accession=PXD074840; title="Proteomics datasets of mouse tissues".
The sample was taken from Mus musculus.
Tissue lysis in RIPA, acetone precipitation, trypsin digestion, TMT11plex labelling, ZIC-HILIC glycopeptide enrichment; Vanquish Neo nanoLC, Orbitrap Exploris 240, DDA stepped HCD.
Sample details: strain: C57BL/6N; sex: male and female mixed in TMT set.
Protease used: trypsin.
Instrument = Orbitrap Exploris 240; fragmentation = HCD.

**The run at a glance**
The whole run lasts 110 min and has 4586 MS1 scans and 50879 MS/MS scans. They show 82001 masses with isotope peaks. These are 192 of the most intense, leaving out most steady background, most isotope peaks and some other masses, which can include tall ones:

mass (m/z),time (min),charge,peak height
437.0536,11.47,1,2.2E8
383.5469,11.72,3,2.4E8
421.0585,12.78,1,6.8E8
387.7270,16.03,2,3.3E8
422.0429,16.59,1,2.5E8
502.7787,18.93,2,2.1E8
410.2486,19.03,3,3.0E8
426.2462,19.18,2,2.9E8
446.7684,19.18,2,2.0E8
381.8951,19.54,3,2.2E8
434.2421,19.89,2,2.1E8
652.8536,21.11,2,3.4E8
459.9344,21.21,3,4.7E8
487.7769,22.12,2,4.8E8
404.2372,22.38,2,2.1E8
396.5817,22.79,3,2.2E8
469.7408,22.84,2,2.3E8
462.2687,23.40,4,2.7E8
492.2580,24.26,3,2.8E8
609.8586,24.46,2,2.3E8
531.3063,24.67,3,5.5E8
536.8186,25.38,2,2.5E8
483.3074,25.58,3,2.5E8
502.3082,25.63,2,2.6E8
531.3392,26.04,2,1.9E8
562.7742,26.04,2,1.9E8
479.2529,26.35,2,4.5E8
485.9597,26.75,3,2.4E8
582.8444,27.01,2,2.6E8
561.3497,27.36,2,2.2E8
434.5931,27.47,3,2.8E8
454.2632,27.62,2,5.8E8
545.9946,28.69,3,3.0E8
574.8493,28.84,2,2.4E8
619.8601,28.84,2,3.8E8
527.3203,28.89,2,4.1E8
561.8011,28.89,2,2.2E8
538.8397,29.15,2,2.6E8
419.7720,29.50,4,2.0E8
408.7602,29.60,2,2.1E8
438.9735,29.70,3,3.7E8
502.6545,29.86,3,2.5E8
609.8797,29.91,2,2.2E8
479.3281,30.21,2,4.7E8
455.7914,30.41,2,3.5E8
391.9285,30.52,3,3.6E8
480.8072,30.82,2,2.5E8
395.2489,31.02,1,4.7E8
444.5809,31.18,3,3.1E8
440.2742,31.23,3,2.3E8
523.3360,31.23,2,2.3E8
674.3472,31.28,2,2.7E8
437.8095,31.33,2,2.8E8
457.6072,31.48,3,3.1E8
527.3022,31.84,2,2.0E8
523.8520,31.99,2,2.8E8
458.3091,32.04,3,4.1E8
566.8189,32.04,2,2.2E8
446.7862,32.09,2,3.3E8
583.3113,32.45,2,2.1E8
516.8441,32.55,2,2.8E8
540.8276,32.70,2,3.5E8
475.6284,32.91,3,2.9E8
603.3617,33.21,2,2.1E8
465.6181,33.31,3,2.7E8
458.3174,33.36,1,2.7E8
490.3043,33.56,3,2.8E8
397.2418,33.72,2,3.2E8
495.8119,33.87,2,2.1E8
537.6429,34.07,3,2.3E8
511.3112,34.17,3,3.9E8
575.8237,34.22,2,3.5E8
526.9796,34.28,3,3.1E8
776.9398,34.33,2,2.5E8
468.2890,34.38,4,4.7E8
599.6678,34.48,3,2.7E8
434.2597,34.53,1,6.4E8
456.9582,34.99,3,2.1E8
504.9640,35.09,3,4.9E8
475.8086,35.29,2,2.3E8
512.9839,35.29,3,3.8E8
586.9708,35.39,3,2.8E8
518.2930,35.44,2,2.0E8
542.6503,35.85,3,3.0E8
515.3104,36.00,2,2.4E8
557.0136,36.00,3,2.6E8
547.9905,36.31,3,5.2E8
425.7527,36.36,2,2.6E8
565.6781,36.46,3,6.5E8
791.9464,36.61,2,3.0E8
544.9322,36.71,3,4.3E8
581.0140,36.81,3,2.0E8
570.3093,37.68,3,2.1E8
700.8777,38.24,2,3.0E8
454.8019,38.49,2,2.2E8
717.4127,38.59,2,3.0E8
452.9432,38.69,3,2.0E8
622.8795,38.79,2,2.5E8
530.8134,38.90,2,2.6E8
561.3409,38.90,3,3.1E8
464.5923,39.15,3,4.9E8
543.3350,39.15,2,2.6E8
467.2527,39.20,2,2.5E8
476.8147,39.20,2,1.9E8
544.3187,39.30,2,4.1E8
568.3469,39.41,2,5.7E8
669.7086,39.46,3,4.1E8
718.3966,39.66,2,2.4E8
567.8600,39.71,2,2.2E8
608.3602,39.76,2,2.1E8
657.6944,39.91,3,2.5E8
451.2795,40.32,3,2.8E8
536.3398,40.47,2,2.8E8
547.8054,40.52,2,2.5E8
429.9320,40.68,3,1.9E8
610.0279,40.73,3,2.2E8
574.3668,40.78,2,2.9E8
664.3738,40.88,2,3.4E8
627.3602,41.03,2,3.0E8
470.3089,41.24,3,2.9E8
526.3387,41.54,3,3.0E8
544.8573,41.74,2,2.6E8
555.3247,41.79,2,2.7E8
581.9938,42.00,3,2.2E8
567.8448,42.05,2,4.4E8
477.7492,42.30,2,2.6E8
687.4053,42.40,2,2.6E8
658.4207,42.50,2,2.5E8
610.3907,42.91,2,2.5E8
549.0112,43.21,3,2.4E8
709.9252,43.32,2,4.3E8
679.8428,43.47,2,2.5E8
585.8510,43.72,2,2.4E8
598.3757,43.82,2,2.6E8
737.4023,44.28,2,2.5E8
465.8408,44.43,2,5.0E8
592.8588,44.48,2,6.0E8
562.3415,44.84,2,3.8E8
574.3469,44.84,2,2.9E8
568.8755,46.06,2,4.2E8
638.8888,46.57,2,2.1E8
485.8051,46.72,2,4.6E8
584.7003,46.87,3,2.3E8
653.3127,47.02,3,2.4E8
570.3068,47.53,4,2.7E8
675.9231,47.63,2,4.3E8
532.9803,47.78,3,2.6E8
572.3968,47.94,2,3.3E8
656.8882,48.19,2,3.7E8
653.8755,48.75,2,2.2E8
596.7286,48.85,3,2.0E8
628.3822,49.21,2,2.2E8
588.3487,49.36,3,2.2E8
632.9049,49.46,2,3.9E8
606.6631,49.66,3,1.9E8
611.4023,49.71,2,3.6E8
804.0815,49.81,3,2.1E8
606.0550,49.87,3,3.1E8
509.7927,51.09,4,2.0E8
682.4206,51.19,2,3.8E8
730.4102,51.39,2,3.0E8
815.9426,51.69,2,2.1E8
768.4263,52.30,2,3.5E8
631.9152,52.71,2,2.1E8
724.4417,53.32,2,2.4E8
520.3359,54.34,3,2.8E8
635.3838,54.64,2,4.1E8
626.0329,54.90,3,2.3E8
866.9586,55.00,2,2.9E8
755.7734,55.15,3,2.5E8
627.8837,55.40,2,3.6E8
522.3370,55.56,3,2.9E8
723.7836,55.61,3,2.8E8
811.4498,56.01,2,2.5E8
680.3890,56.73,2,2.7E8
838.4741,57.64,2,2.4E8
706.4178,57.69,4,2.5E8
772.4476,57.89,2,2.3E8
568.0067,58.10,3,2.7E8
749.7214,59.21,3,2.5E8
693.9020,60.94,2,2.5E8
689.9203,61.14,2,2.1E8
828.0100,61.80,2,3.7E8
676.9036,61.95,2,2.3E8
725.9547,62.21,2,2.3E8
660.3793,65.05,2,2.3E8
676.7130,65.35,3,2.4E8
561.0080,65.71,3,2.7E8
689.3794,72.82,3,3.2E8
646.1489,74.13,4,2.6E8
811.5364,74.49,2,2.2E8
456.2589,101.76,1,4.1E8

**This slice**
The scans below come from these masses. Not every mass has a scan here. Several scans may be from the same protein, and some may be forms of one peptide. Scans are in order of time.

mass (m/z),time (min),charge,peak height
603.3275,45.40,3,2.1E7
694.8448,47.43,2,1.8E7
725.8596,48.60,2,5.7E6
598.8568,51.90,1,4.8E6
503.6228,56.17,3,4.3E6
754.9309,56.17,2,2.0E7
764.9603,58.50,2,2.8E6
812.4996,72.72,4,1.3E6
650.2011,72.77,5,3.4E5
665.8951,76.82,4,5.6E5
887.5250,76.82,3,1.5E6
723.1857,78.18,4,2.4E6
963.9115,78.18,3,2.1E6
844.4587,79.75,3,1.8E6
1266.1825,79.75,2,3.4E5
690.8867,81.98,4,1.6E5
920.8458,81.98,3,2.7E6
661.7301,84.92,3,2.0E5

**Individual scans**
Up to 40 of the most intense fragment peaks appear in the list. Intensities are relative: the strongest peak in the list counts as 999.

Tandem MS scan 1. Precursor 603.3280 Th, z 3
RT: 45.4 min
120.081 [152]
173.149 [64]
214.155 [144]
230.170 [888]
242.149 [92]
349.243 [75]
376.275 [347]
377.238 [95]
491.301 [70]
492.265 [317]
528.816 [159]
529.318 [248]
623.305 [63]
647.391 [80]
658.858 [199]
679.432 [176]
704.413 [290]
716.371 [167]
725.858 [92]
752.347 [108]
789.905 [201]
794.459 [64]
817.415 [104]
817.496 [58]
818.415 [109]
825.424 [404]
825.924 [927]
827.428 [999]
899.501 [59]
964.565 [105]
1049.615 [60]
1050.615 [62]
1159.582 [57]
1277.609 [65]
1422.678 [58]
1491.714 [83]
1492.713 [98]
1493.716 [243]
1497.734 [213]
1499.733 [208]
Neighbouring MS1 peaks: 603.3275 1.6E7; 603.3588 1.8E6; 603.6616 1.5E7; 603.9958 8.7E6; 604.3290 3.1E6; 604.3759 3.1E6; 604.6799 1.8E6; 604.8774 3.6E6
Plausible peptides:
#1 (+229.16)-FDMEC(+57.02)YK(+229.16)K(+229.16)	0.99
Ions assigned:
230.170: intact tag
376.275: y1
492.265: b2
658.858: y6²⁺
716.371: y7²⁺
528.816: y4²⁺
120.081: immonium F
752.347: b4
377.238: b1
349.243: a1
623.305: b3

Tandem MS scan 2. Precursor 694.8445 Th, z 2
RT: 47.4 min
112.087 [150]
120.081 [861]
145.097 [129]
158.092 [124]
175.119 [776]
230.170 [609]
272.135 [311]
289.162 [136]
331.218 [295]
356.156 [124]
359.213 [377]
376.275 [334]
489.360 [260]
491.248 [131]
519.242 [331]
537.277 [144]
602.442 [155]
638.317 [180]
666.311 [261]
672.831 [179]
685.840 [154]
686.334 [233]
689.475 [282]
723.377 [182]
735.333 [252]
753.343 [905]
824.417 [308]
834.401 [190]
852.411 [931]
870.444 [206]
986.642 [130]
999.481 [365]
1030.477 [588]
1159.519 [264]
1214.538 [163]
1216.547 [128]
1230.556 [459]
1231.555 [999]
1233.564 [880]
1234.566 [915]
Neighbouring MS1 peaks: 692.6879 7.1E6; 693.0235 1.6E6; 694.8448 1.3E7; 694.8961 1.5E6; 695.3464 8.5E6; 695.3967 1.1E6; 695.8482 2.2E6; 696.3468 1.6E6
Plausible peptides:
#1 (+229.16)-EC(+57.02)FSVFTNR	0.99
Ions assigned:
852.411: b5
753.343: b4
120.081: immonium F
175.119: y1
230.170: intact tag
1030.477: y8
359.213: b1
999.481: b6
519.242: b2
272.135: y2-NH3
824.417: a5
331.218: a1
666.311: b3
735.333: b4-H2O
686.334: precursor-NH3²⁺
870.444: y7
834.401: b5-H2O
723.377: y6
638.317: a3
685.840: precursor-H2O²⁺
112.087: immonium R-NH3
537.277: y4
289.162: y2
491.248: a2
158.092: y1-NH3

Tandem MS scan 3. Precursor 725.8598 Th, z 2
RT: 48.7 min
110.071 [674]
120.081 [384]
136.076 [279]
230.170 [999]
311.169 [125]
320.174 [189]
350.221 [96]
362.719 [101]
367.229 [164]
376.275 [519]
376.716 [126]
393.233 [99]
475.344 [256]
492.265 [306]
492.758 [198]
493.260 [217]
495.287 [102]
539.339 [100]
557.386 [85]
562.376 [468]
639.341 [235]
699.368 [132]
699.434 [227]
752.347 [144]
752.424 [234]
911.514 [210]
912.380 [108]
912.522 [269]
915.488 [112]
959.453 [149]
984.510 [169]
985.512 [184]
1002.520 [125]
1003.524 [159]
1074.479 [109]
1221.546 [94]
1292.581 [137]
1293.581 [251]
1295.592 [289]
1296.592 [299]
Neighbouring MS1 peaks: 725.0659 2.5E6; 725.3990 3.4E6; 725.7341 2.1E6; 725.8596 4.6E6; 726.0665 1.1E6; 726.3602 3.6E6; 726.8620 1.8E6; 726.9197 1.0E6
Against scan 1, this peptide measures about 357.26 Da lighter. Shared peaks include that scan's b2, b4 and y1.
Plausible peptides:
#1 (+229.16)-FDMEC(+57.02)YK(+229.16)	0.99
Ions assigned:
230.170: intact tag
376.275: y1
120.081: immonium F
492.265: b2
136.076: immonium Y
959.453: y5
752.347: b4
699.368: y3
1074.479: y6
912.380: b5
539.339: y2

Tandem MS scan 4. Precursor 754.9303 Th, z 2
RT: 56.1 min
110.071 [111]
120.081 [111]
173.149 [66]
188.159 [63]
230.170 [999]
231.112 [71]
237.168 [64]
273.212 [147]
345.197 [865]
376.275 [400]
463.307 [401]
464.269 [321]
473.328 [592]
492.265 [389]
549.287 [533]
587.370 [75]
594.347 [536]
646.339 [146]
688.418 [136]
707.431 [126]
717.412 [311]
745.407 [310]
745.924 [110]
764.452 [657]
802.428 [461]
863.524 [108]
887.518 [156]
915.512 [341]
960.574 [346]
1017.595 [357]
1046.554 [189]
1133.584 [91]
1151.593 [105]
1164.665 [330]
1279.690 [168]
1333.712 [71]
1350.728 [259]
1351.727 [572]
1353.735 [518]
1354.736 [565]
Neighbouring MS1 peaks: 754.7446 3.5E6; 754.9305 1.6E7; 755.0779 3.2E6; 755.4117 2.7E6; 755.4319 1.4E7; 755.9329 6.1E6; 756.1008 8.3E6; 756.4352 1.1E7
Plausible peptides:
#1 (+229.16)-DFGPVGIMSK(+229.16)	0.99
Ions assigned:
230.170: intact tag
345.197: b1
764.452: y5
594.347: y3
549.287: b3
802.428: b6
463.307: y2
376.275: y1
492.265: b2
1017.595: y8
960.574: y7
915.512: b7
1164.665: y9
464.269: a2
717.412: a5
745.407: b5
1046.554: b8
887.518: a7
646.339: b4
707.431: y4
120.081: immonium F
745.924: precursor-H2O²⁺
863.524: y6
1133.584: b9

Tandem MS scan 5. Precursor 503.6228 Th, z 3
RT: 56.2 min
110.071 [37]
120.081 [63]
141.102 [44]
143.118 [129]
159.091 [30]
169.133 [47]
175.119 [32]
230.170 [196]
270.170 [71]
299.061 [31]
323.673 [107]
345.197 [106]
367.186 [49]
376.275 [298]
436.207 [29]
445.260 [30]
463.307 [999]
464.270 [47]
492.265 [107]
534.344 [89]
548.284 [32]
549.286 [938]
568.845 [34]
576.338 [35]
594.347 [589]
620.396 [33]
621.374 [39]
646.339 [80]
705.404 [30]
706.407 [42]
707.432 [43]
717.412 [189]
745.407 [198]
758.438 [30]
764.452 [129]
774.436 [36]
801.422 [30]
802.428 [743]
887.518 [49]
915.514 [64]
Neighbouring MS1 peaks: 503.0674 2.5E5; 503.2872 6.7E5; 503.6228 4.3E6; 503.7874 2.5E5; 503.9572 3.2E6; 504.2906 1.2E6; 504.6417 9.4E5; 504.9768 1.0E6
The same neutral mass as scan 4, in a different charge state and at about the same time. Recurring here: scan 4's b5, b6, b7, y1, y2, y3, y4 and y5.
Plausible peptides:
#1 (+229.16)-DFGPVGIMSK(+229.16)	0.99
Ions assigned:
463.307: y2
549.286: b3
802.428: b6
594.347: y3
376.275: y1
745.407: b5
230.170: intact tag
717.412: a5
764.452: y5
492.265: b2
345.197: b1
646.339: b4
915.514: b7
120.081: immonium F
887.518: a7
464.270: a2
707.432: y4
774.436: a6
576.338: y3-H2O

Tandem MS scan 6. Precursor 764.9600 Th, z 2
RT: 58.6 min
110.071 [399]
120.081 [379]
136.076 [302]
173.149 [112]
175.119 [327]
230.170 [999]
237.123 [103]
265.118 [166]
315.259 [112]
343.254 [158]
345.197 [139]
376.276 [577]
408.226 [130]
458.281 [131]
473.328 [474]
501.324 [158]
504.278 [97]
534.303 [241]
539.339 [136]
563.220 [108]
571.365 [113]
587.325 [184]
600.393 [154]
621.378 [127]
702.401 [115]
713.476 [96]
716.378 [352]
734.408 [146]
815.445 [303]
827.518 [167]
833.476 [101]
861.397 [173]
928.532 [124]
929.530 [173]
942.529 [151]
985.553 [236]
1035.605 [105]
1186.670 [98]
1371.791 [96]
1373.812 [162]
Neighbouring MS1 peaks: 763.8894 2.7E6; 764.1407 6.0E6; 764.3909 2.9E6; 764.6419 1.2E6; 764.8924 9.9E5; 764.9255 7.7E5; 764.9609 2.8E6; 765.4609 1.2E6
Plausible peptides:
#1 (+229.16)-LGTVLNYYK(+229.16)	0.99
Ions assigned:
230.170: intact tag
376.276: y1
473.328: a3
136.076: immonium Y
929.530: y5
827.518: b6
343.254: b1
501.324: b3
600.393: b4
539.339: y2
702.401: y3
315.259: a1
1186.670: y8
713.476: b5

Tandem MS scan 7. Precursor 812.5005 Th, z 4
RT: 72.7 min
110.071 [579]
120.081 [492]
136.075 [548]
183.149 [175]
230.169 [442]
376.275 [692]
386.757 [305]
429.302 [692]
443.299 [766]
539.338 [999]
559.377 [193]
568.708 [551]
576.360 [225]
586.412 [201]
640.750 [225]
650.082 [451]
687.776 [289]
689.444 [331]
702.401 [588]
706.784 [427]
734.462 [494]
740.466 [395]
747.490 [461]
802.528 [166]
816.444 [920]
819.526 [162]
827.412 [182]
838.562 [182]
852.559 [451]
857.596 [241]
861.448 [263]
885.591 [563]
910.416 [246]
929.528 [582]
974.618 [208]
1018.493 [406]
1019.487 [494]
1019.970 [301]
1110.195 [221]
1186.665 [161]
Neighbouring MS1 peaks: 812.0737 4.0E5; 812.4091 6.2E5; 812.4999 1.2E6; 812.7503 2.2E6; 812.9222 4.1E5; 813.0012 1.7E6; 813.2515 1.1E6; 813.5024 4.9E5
Relative to scan 6, this peptide measures about 1718.07 Da heavier. Shared peaks include scan 6's y1, y2, y3, y5 and y8.
Plausible peptides:
#1 (+229.16)-K(+229.16)QGIPGPK(+229.16)PLPFLGTVLNYYK(+229.16)	0.99
Ions assigned:
539.338: y2
816.444: y4
443.299: b4²⁺
376.275: y1
702.401: y3
929.528: y5
885.591: b4
568.708: b10³⁺
136.075: immonium Y
120.081: immonium F
747.490: b8²⁺
650.082: b12³⁺
852.559: b10²⁺
230.169: intact tag
706.784: b14³⁺
740.466: b15³⁺
386.757: b3²⁺
687.776: b13³⁺
857.596: a4
1110.195: b15²⁺
974.618: b12²⁺
819.526: int PGPK(+229.16)PL
1186.665: y8

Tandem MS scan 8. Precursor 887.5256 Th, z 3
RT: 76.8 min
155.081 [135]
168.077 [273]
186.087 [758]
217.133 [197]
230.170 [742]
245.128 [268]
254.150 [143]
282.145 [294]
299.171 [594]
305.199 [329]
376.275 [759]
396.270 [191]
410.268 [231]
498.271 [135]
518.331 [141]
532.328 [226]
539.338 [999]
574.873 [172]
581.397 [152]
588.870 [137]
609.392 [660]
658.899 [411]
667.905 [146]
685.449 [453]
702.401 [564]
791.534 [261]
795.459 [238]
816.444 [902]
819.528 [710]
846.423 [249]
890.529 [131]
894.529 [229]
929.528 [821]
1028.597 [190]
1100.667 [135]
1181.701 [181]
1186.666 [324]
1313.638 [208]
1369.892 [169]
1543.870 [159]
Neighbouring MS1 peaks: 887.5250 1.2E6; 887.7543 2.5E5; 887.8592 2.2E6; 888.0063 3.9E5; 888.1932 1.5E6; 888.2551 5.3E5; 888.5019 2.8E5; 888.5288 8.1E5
Compared with scan 7, this peptide measures about 586.42 Da lighter. The peaks in common include scan 7's y1, y2, y3, y4, y5 and y8. Shifted by that mass: that scan's b4 to 299.171 (b3 here).
Plausible peptides:
#1 QGIPGPK(+229.16)PLPFLGTVLNYYK(+229.16)	0.99
Ions assigned:
539.338: y2
816.444: y4
929.528: y5
376.275: y1
186.087: b2
230.170: intact tag
819.528: int PGPK(+229.16)PL
609.392: int PGPK(+229.16)
299.171: b3
702.401: y3
1186.666: y8
282.145: b3-NH3
168.077: b2-H2O
245.128: int PF
217.133: int PF-CO
1028.597: y6
1181.701: y17²⁺
1543.870: y11
155.081: int PG
1100.667: b9-NH3
890.529: b7-NH3

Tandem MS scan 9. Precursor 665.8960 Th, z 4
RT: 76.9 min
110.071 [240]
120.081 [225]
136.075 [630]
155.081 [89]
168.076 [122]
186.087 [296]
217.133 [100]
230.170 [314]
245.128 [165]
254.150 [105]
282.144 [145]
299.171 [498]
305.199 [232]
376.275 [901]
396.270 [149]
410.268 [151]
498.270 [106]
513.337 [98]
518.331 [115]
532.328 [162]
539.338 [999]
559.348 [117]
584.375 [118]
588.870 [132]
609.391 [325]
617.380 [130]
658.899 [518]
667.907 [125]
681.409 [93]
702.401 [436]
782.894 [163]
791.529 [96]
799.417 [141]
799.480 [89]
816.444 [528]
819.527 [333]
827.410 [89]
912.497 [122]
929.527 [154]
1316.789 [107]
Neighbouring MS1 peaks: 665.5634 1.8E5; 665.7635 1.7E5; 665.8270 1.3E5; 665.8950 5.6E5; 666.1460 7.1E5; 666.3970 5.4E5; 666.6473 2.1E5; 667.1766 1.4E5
Same neutral mass as scan 8, in a different charge state and at about the same time. Recurring here: that scan's b2, b3, y1, y2, y3, y4 and y5.
Plausible peptides:
#1 QGIPGPK(+229.16)PLPFLGTVLNYYK(+229.16)	0.90
Ions assigned:
539.338: y2
376.275: y1
136.075: immonium Y
816.444: y4
299.171: b3
702.401: y3
819.527: int PGPK(+229.16)PL
609.391: int PGPK(+229.16)
230.170: intact tag
186.087: b2
120.081: immonium F
245.128: int PF
929.527: y5
282.144: b3-NH3
799.417: y4-NH3
912.497: y5-NH3
168.076: b2-H2O
559.348: b9²⁺
217.133: int PF-CO
681.409: b11²⁺
155.081: int PG

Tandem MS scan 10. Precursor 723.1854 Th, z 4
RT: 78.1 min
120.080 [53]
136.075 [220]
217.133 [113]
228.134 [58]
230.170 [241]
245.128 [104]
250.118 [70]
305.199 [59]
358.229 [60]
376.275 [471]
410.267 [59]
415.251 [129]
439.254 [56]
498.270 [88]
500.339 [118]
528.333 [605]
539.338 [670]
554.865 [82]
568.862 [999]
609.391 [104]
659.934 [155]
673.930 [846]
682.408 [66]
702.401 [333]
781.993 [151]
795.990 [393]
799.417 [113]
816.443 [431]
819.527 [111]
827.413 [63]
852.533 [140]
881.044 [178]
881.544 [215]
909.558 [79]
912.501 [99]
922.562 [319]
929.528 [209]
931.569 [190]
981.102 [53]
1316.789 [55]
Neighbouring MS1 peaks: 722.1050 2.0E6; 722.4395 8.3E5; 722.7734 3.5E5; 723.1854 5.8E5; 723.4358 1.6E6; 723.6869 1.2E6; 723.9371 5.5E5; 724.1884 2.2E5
Against scan 8, the neutral mass is about 229.16 Da heavier. The peaks in common include that scan's y1, y2, y3, y4 and y5. Shifted by that mass: that scan's b2 to 415.251, b3 to 528.333.
Plausible peptides:
#1 (+229.16)-QGIPGPK(+229.16)PLPFLGTVLNYYK(+229.16)	0.99
Ions assigned:
568.862: b7²⁺
673.930: b9²⁺
539.338: y2
528.333: b3
376.275: y1
816.443: y4
795.990: b11²⁺
702.401: y3
922.562: b14-H2O²⁺
230.170: intact tag
136.075: immonium Y
881.544: b13²⁺+i
929.528: y5
931.569: b14²⁺
881.044: b13²⁺
852.533: b12²⁺
415.251: b2
500.339: a3
217.133: int PF-CO
799.417: y4-NH3
819.527: int PGPK(+229.16)PL
245.128: int PF
609.391: int PGPK(+229.16)
912.501: y5-NH3
682.408: b5
358.229: b1
228.134: int LN
120.080: immonium F
981.102: b15²⁺

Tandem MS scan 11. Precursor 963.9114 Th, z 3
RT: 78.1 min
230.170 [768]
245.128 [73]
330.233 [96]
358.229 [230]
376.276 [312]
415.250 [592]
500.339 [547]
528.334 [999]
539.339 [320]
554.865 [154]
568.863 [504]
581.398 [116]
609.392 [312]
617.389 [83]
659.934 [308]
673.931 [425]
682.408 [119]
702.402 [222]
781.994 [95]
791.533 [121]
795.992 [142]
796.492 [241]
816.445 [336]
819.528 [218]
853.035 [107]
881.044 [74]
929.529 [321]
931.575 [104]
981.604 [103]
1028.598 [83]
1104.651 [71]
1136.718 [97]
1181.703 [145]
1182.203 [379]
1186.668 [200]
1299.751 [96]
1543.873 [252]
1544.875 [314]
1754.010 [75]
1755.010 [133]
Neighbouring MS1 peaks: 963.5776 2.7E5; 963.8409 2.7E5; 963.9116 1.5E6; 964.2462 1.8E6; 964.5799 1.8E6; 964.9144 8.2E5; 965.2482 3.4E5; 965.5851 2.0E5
The same neutral mass as scan 10, in a different charge state and at about the same time. The peaks in common include scan 10's b11²⁺, b13²⁺, b14²⁺, y1, y2, y3, y4 and y5.
Plausible peptides:
#1 (+229.16)-QGIPGPK(+229.16)PLPFLGTVLNYYK(+229.16)	0.99
Ions assigned:
528.334: b3
230.170: intact tag
415.250: b2
500.339: a3
568.863: b7²⁺
673.931: b9²⁺
1182.203: y17²⁺+i
816.445: y4
929.529: y5
539.339: y2
1544.875: y11+i
376.276: y1
609.392: int PGPK(+229.16)
1543.873: y11
796.492: b11²⁺+i
358.229: b1
702.402: y3
819.528: int PGPK(+229.16)PL
1186.668: y8
1181.703: y17²⁺
795.992: b11²⁺
1755.010: y13+i
682.408: b5
931.575: b14²⁺
1136.718: b7
1299.751: y9
330.233: a1
617.389: b8²⁺
1028.598: y6
1754.010: y13
881.044: b13²⁺
245.128: int PF

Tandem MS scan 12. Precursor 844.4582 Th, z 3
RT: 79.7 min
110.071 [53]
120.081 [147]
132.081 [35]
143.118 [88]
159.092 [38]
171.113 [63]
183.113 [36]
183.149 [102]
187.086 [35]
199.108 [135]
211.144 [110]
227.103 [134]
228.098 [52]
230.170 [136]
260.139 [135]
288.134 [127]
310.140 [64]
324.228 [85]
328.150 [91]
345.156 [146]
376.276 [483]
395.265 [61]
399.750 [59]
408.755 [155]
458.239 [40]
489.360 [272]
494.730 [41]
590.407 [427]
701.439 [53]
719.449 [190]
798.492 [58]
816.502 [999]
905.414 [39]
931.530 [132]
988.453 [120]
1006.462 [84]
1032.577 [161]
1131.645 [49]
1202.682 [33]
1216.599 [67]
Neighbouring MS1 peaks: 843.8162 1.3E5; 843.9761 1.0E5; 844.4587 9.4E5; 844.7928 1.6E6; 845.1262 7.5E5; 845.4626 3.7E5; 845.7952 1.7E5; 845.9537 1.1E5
Plausible peptides:
#1 TWGLFDGQTPLLAVTDPETIK(+229.16)	0.99
Ions assigned:
816.502: y5
376.276: y1
590.407: y3
489.360: y2
719.449: y4
1032.577: y7
408.755: y5²⁺
120.081: immonium F
345.156: b3
230.170: intact tag
260.139: a2
199.108: int TP
227.103: int PE
931.530: y6
288.134: b2
988.453: b9-H2O
211.144: int PL
183.149: int PL-CO
328.150: int PET
143.118: int GL-CO
324.228: int PLL
1006.462: b9
1216.599: b11
310.140: int PET-H2O
171.113: int GL
395.265: int PLLA
399.750: y5-H2O²⁺
798.492: y5-H2O
701.439: y4-H2O
1131.645: y8
458.239: b4
905.414: b8
159.092: immonium W
1202.682: y9

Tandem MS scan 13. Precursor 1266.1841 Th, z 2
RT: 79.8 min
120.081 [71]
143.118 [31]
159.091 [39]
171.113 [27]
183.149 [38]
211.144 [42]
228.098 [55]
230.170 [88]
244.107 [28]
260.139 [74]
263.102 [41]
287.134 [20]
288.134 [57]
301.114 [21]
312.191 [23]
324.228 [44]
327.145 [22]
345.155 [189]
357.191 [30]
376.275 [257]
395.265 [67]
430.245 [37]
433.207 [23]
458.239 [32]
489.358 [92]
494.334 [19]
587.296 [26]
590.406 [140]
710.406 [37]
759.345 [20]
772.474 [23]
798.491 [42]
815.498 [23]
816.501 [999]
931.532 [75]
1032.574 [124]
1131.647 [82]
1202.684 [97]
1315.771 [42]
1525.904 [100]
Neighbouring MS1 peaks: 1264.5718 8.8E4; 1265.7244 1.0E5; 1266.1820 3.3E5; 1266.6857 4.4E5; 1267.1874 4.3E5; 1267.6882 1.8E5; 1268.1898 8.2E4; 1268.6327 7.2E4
Same neutral mass as scan 12, in a different charge state and at about the same time. The peaks in common include that scan's y1, y2, y3, y5, y6, y7, y8 and y9.
Plausible peptides:
#1 TWGLFDGQTPLLAVTDPETIK(+229.16)	0.99
Ions assigned:
816.501: y5
376.275: y1
345.155: b3
590.406: y3
1032.574: y7
1525.904: y12
1202.684: y9
489.358: y2
230.170: intact tag
1131.647: y8
931.532: y6
260.139: a2
120.081: immonium F
395.265: int PLLA
288.134: b2
324.228: int PLL
211.144: int PL
798.491: y5-H2O
1315.771: y10
263.102: int FD
159.091: immonium W
183.149: int PL-CO
430.245: a4
458.239: b4
143.118: int GL-CO
357.191: int WGL
244.107: int WG
171.113: int GL
587.296: b5-H2O
433.207: int GLFD
312.191: int TPL
327.145: b3-H2O
301.114: int DGQ
759.345: b7-H2O
287.134: int GQT
494.334: int PLLAV

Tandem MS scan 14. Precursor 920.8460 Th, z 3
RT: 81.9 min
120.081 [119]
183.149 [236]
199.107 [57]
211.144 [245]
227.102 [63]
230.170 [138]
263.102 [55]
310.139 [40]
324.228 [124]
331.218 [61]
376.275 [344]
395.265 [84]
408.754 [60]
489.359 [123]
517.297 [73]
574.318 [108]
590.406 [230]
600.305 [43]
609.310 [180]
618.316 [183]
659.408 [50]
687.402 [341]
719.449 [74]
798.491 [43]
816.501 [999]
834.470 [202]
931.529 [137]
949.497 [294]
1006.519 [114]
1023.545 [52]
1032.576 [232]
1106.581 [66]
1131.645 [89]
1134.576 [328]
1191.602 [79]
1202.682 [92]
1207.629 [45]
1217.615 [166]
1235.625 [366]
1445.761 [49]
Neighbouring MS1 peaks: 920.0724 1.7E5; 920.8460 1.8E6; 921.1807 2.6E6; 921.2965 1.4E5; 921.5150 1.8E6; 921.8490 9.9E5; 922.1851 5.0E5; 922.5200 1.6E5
Against scan 13, the neutral mass is about 229.16 Da heavier. Shared peaks include that scan's y1, y2, y3, y5, y6, y7, y8 and y9. Moved by the same mass: scan 13's b2 to 517.297, b3 to 574.318, b4 to 687.402.
Plausible peptides:
#1 (+229.16)-TWGLFDGQTPLLAVTDPETIK(+229.16)	0.99
Ions assigned:
816.501: y5
1235.625: b9
376.275: y1
687.402: b4
1134.576: b8
949.497: b6
211.144: int PL
183.149: int PL-CO
1032.576: y7
590.406: y3
834.470: b5
1217.615: b9-H2O
230.170: intact tag
931.529: y6
324.228: int PLL
489.359: y2
120.081: immonium F
1006.519: b7
574.318: b3
1202.682: y9
1131.645: y8
395.265: int PLLA
719.449: y4
517.297: b2
1106.581: a8
227.102: int PE
331.218: b1
408.754: y5²⁺
199.107: int TP
263.102: int FD
659.408: a4
1445.761: b11
1207.629: a9
798.491: y5-H2O

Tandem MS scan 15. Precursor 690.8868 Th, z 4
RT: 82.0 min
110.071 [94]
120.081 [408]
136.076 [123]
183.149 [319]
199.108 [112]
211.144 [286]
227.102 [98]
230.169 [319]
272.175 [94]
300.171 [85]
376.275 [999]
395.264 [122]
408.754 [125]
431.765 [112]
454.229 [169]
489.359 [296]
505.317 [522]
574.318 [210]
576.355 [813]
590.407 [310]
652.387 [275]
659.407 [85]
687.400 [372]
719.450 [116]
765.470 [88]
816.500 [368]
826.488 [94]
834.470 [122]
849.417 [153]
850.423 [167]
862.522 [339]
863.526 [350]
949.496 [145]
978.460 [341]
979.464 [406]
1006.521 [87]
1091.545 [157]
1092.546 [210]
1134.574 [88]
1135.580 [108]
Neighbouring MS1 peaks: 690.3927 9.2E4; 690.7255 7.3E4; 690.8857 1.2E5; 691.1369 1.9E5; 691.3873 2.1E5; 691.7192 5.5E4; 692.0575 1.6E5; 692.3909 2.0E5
The same neutral mass as scan 14, in a different charge state and at about the same time. Recurring here: scan 14's b7, b8, y1, y2, y3, y4, y5 and y5²⁺.
Plausible peptides:
#1 (+229.16)-TWGLFDGQTPLLAVTDPETIK(+229.16)	0.99
Ions assigned:
376.275: y1
120.081: immonium F
687.400: b4
816.500: y5
230.169: intact tag
590.407: y3
489.359: y2
574.318: b3
949.496: b6
408.754: y5²⁺
395.264: int PLLA
834.470: b5
719.450: y4
1135.580: b8+i
1134.574: b8
1006.521: b7
659.407: a4

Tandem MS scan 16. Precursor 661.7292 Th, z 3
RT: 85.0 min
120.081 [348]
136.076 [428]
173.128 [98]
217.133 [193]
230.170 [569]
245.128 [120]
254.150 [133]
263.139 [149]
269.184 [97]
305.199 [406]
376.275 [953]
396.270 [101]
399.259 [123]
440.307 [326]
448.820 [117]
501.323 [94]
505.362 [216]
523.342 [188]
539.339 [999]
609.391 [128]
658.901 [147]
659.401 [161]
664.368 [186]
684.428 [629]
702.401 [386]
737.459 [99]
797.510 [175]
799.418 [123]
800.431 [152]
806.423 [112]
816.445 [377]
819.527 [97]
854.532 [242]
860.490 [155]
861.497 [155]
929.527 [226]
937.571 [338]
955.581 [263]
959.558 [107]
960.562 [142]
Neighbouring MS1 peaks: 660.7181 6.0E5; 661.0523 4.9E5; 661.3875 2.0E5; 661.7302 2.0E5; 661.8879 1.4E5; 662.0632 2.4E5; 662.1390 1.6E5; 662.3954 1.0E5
Compared with scan 6, this peptide measures about 454.26 Da heavier. Recurring here: that scan's y1, y2, y3 and y5. Moved by the same mass: that scan's b1 to 797.510 (b5 here), b3 to 955.581 (b7 here).
Plausible peptides:
#1 (+229.16)-PLPFLGTVLNYYK(+229.16)	0.99
Ions assigned:
539.339: y2
376.275: y1
684.428: b4
230.170: intact tag
136.076: immonium Y
702.401: y3
816.445: y4
120.081: immonium F
937.571: b7-H2O
440.307: b2
955.581: b7
854.532: b6
929.527: y5
217.133: int PF-CO
797.510: b5
799.418: y4-NH3
245.128: int PF

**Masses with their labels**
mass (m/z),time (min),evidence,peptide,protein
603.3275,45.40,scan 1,(+229.16)-FDMEC(+57.02)YK(+229.16)K(+229.16),Cyp3a11
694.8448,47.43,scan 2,(+229.16)-EC(+57.02)FSVFTNR,Cyp3a11 (or a close relative)
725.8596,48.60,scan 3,(+229.16)-FDMEC(+57.02)YK(+229.16),Cyp3a11
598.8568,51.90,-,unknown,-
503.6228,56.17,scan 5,(+229.16)-DFGPVGIMSK(+229.16),Cyp3a11
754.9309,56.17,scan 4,(+229.16)-DFGPVGIMSK(+229.16),Cyp3a11
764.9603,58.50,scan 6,(+229.16)-LGTVLNYYK(+229.16),Cyp3a11 (or a close relative)
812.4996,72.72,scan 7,(+229.16)-K(+229.16)QGIPGPK(+229.16)PLPFLGTVLNYYK(+229.16),Cyp3a11 (or a close relative)
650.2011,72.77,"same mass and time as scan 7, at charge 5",(+229.16)-K(+229.16)QGIPGPK(+229.16)PLPFLGTVLNYYK(+229.16),Cyp3a11 (or a close relative)
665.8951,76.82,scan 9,QGIPGPK(+229.16)PLPFLGTVLNYYK(+229.16),Cyp3a11 (or a close relative)
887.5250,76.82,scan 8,QGIPGPK(+229.16)PLPFLGTVLNYYK(+229.16),Cyp3a11 (or a close relative)
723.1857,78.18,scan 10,(+229.16)-QGIPGPK(+229.16)PLPFLGTVLNYYK(+229.16),Cyp3a11 (or a close relative)
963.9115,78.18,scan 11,(+229.16)-QGIPGPK(+229.16)PLPFLGTVLNYYK(+229.16),Cyp3a11 (or a close relative)
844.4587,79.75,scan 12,TWGLFDGQTPLLAVTDPETIK(+229.16),Cyp3a11
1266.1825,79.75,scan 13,TWGLFDGQTPLLAVTDPETIK(+229.16),Cyp3a11
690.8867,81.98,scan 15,(+229.16)-TWGLFDGQTPLLAVTDPETIK(+229.16),Cyp3a11
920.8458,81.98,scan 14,(+229.16)-TWGLFDGQTPLLAVTDPETIK(+229.16),Cyp3a11
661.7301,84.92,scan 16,(+229.16)-PLPFLGTVLNYYK(+229.16),Cyp3a11 (or a close relative)

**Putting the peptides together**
- Scans 1, 2, 3, 4, 5, 6, 7, 8, 9, 10, 11, 12, 13, 14, 15 and 16: 9 peptides of Cytochrome P450 3A11 (Cyp3a11, Q64459). These scans cover residues 35-55, 60-67, 71-91, 97-105 and 107-116 of its 504 residues. 5 of the peptides could also come from a close relative.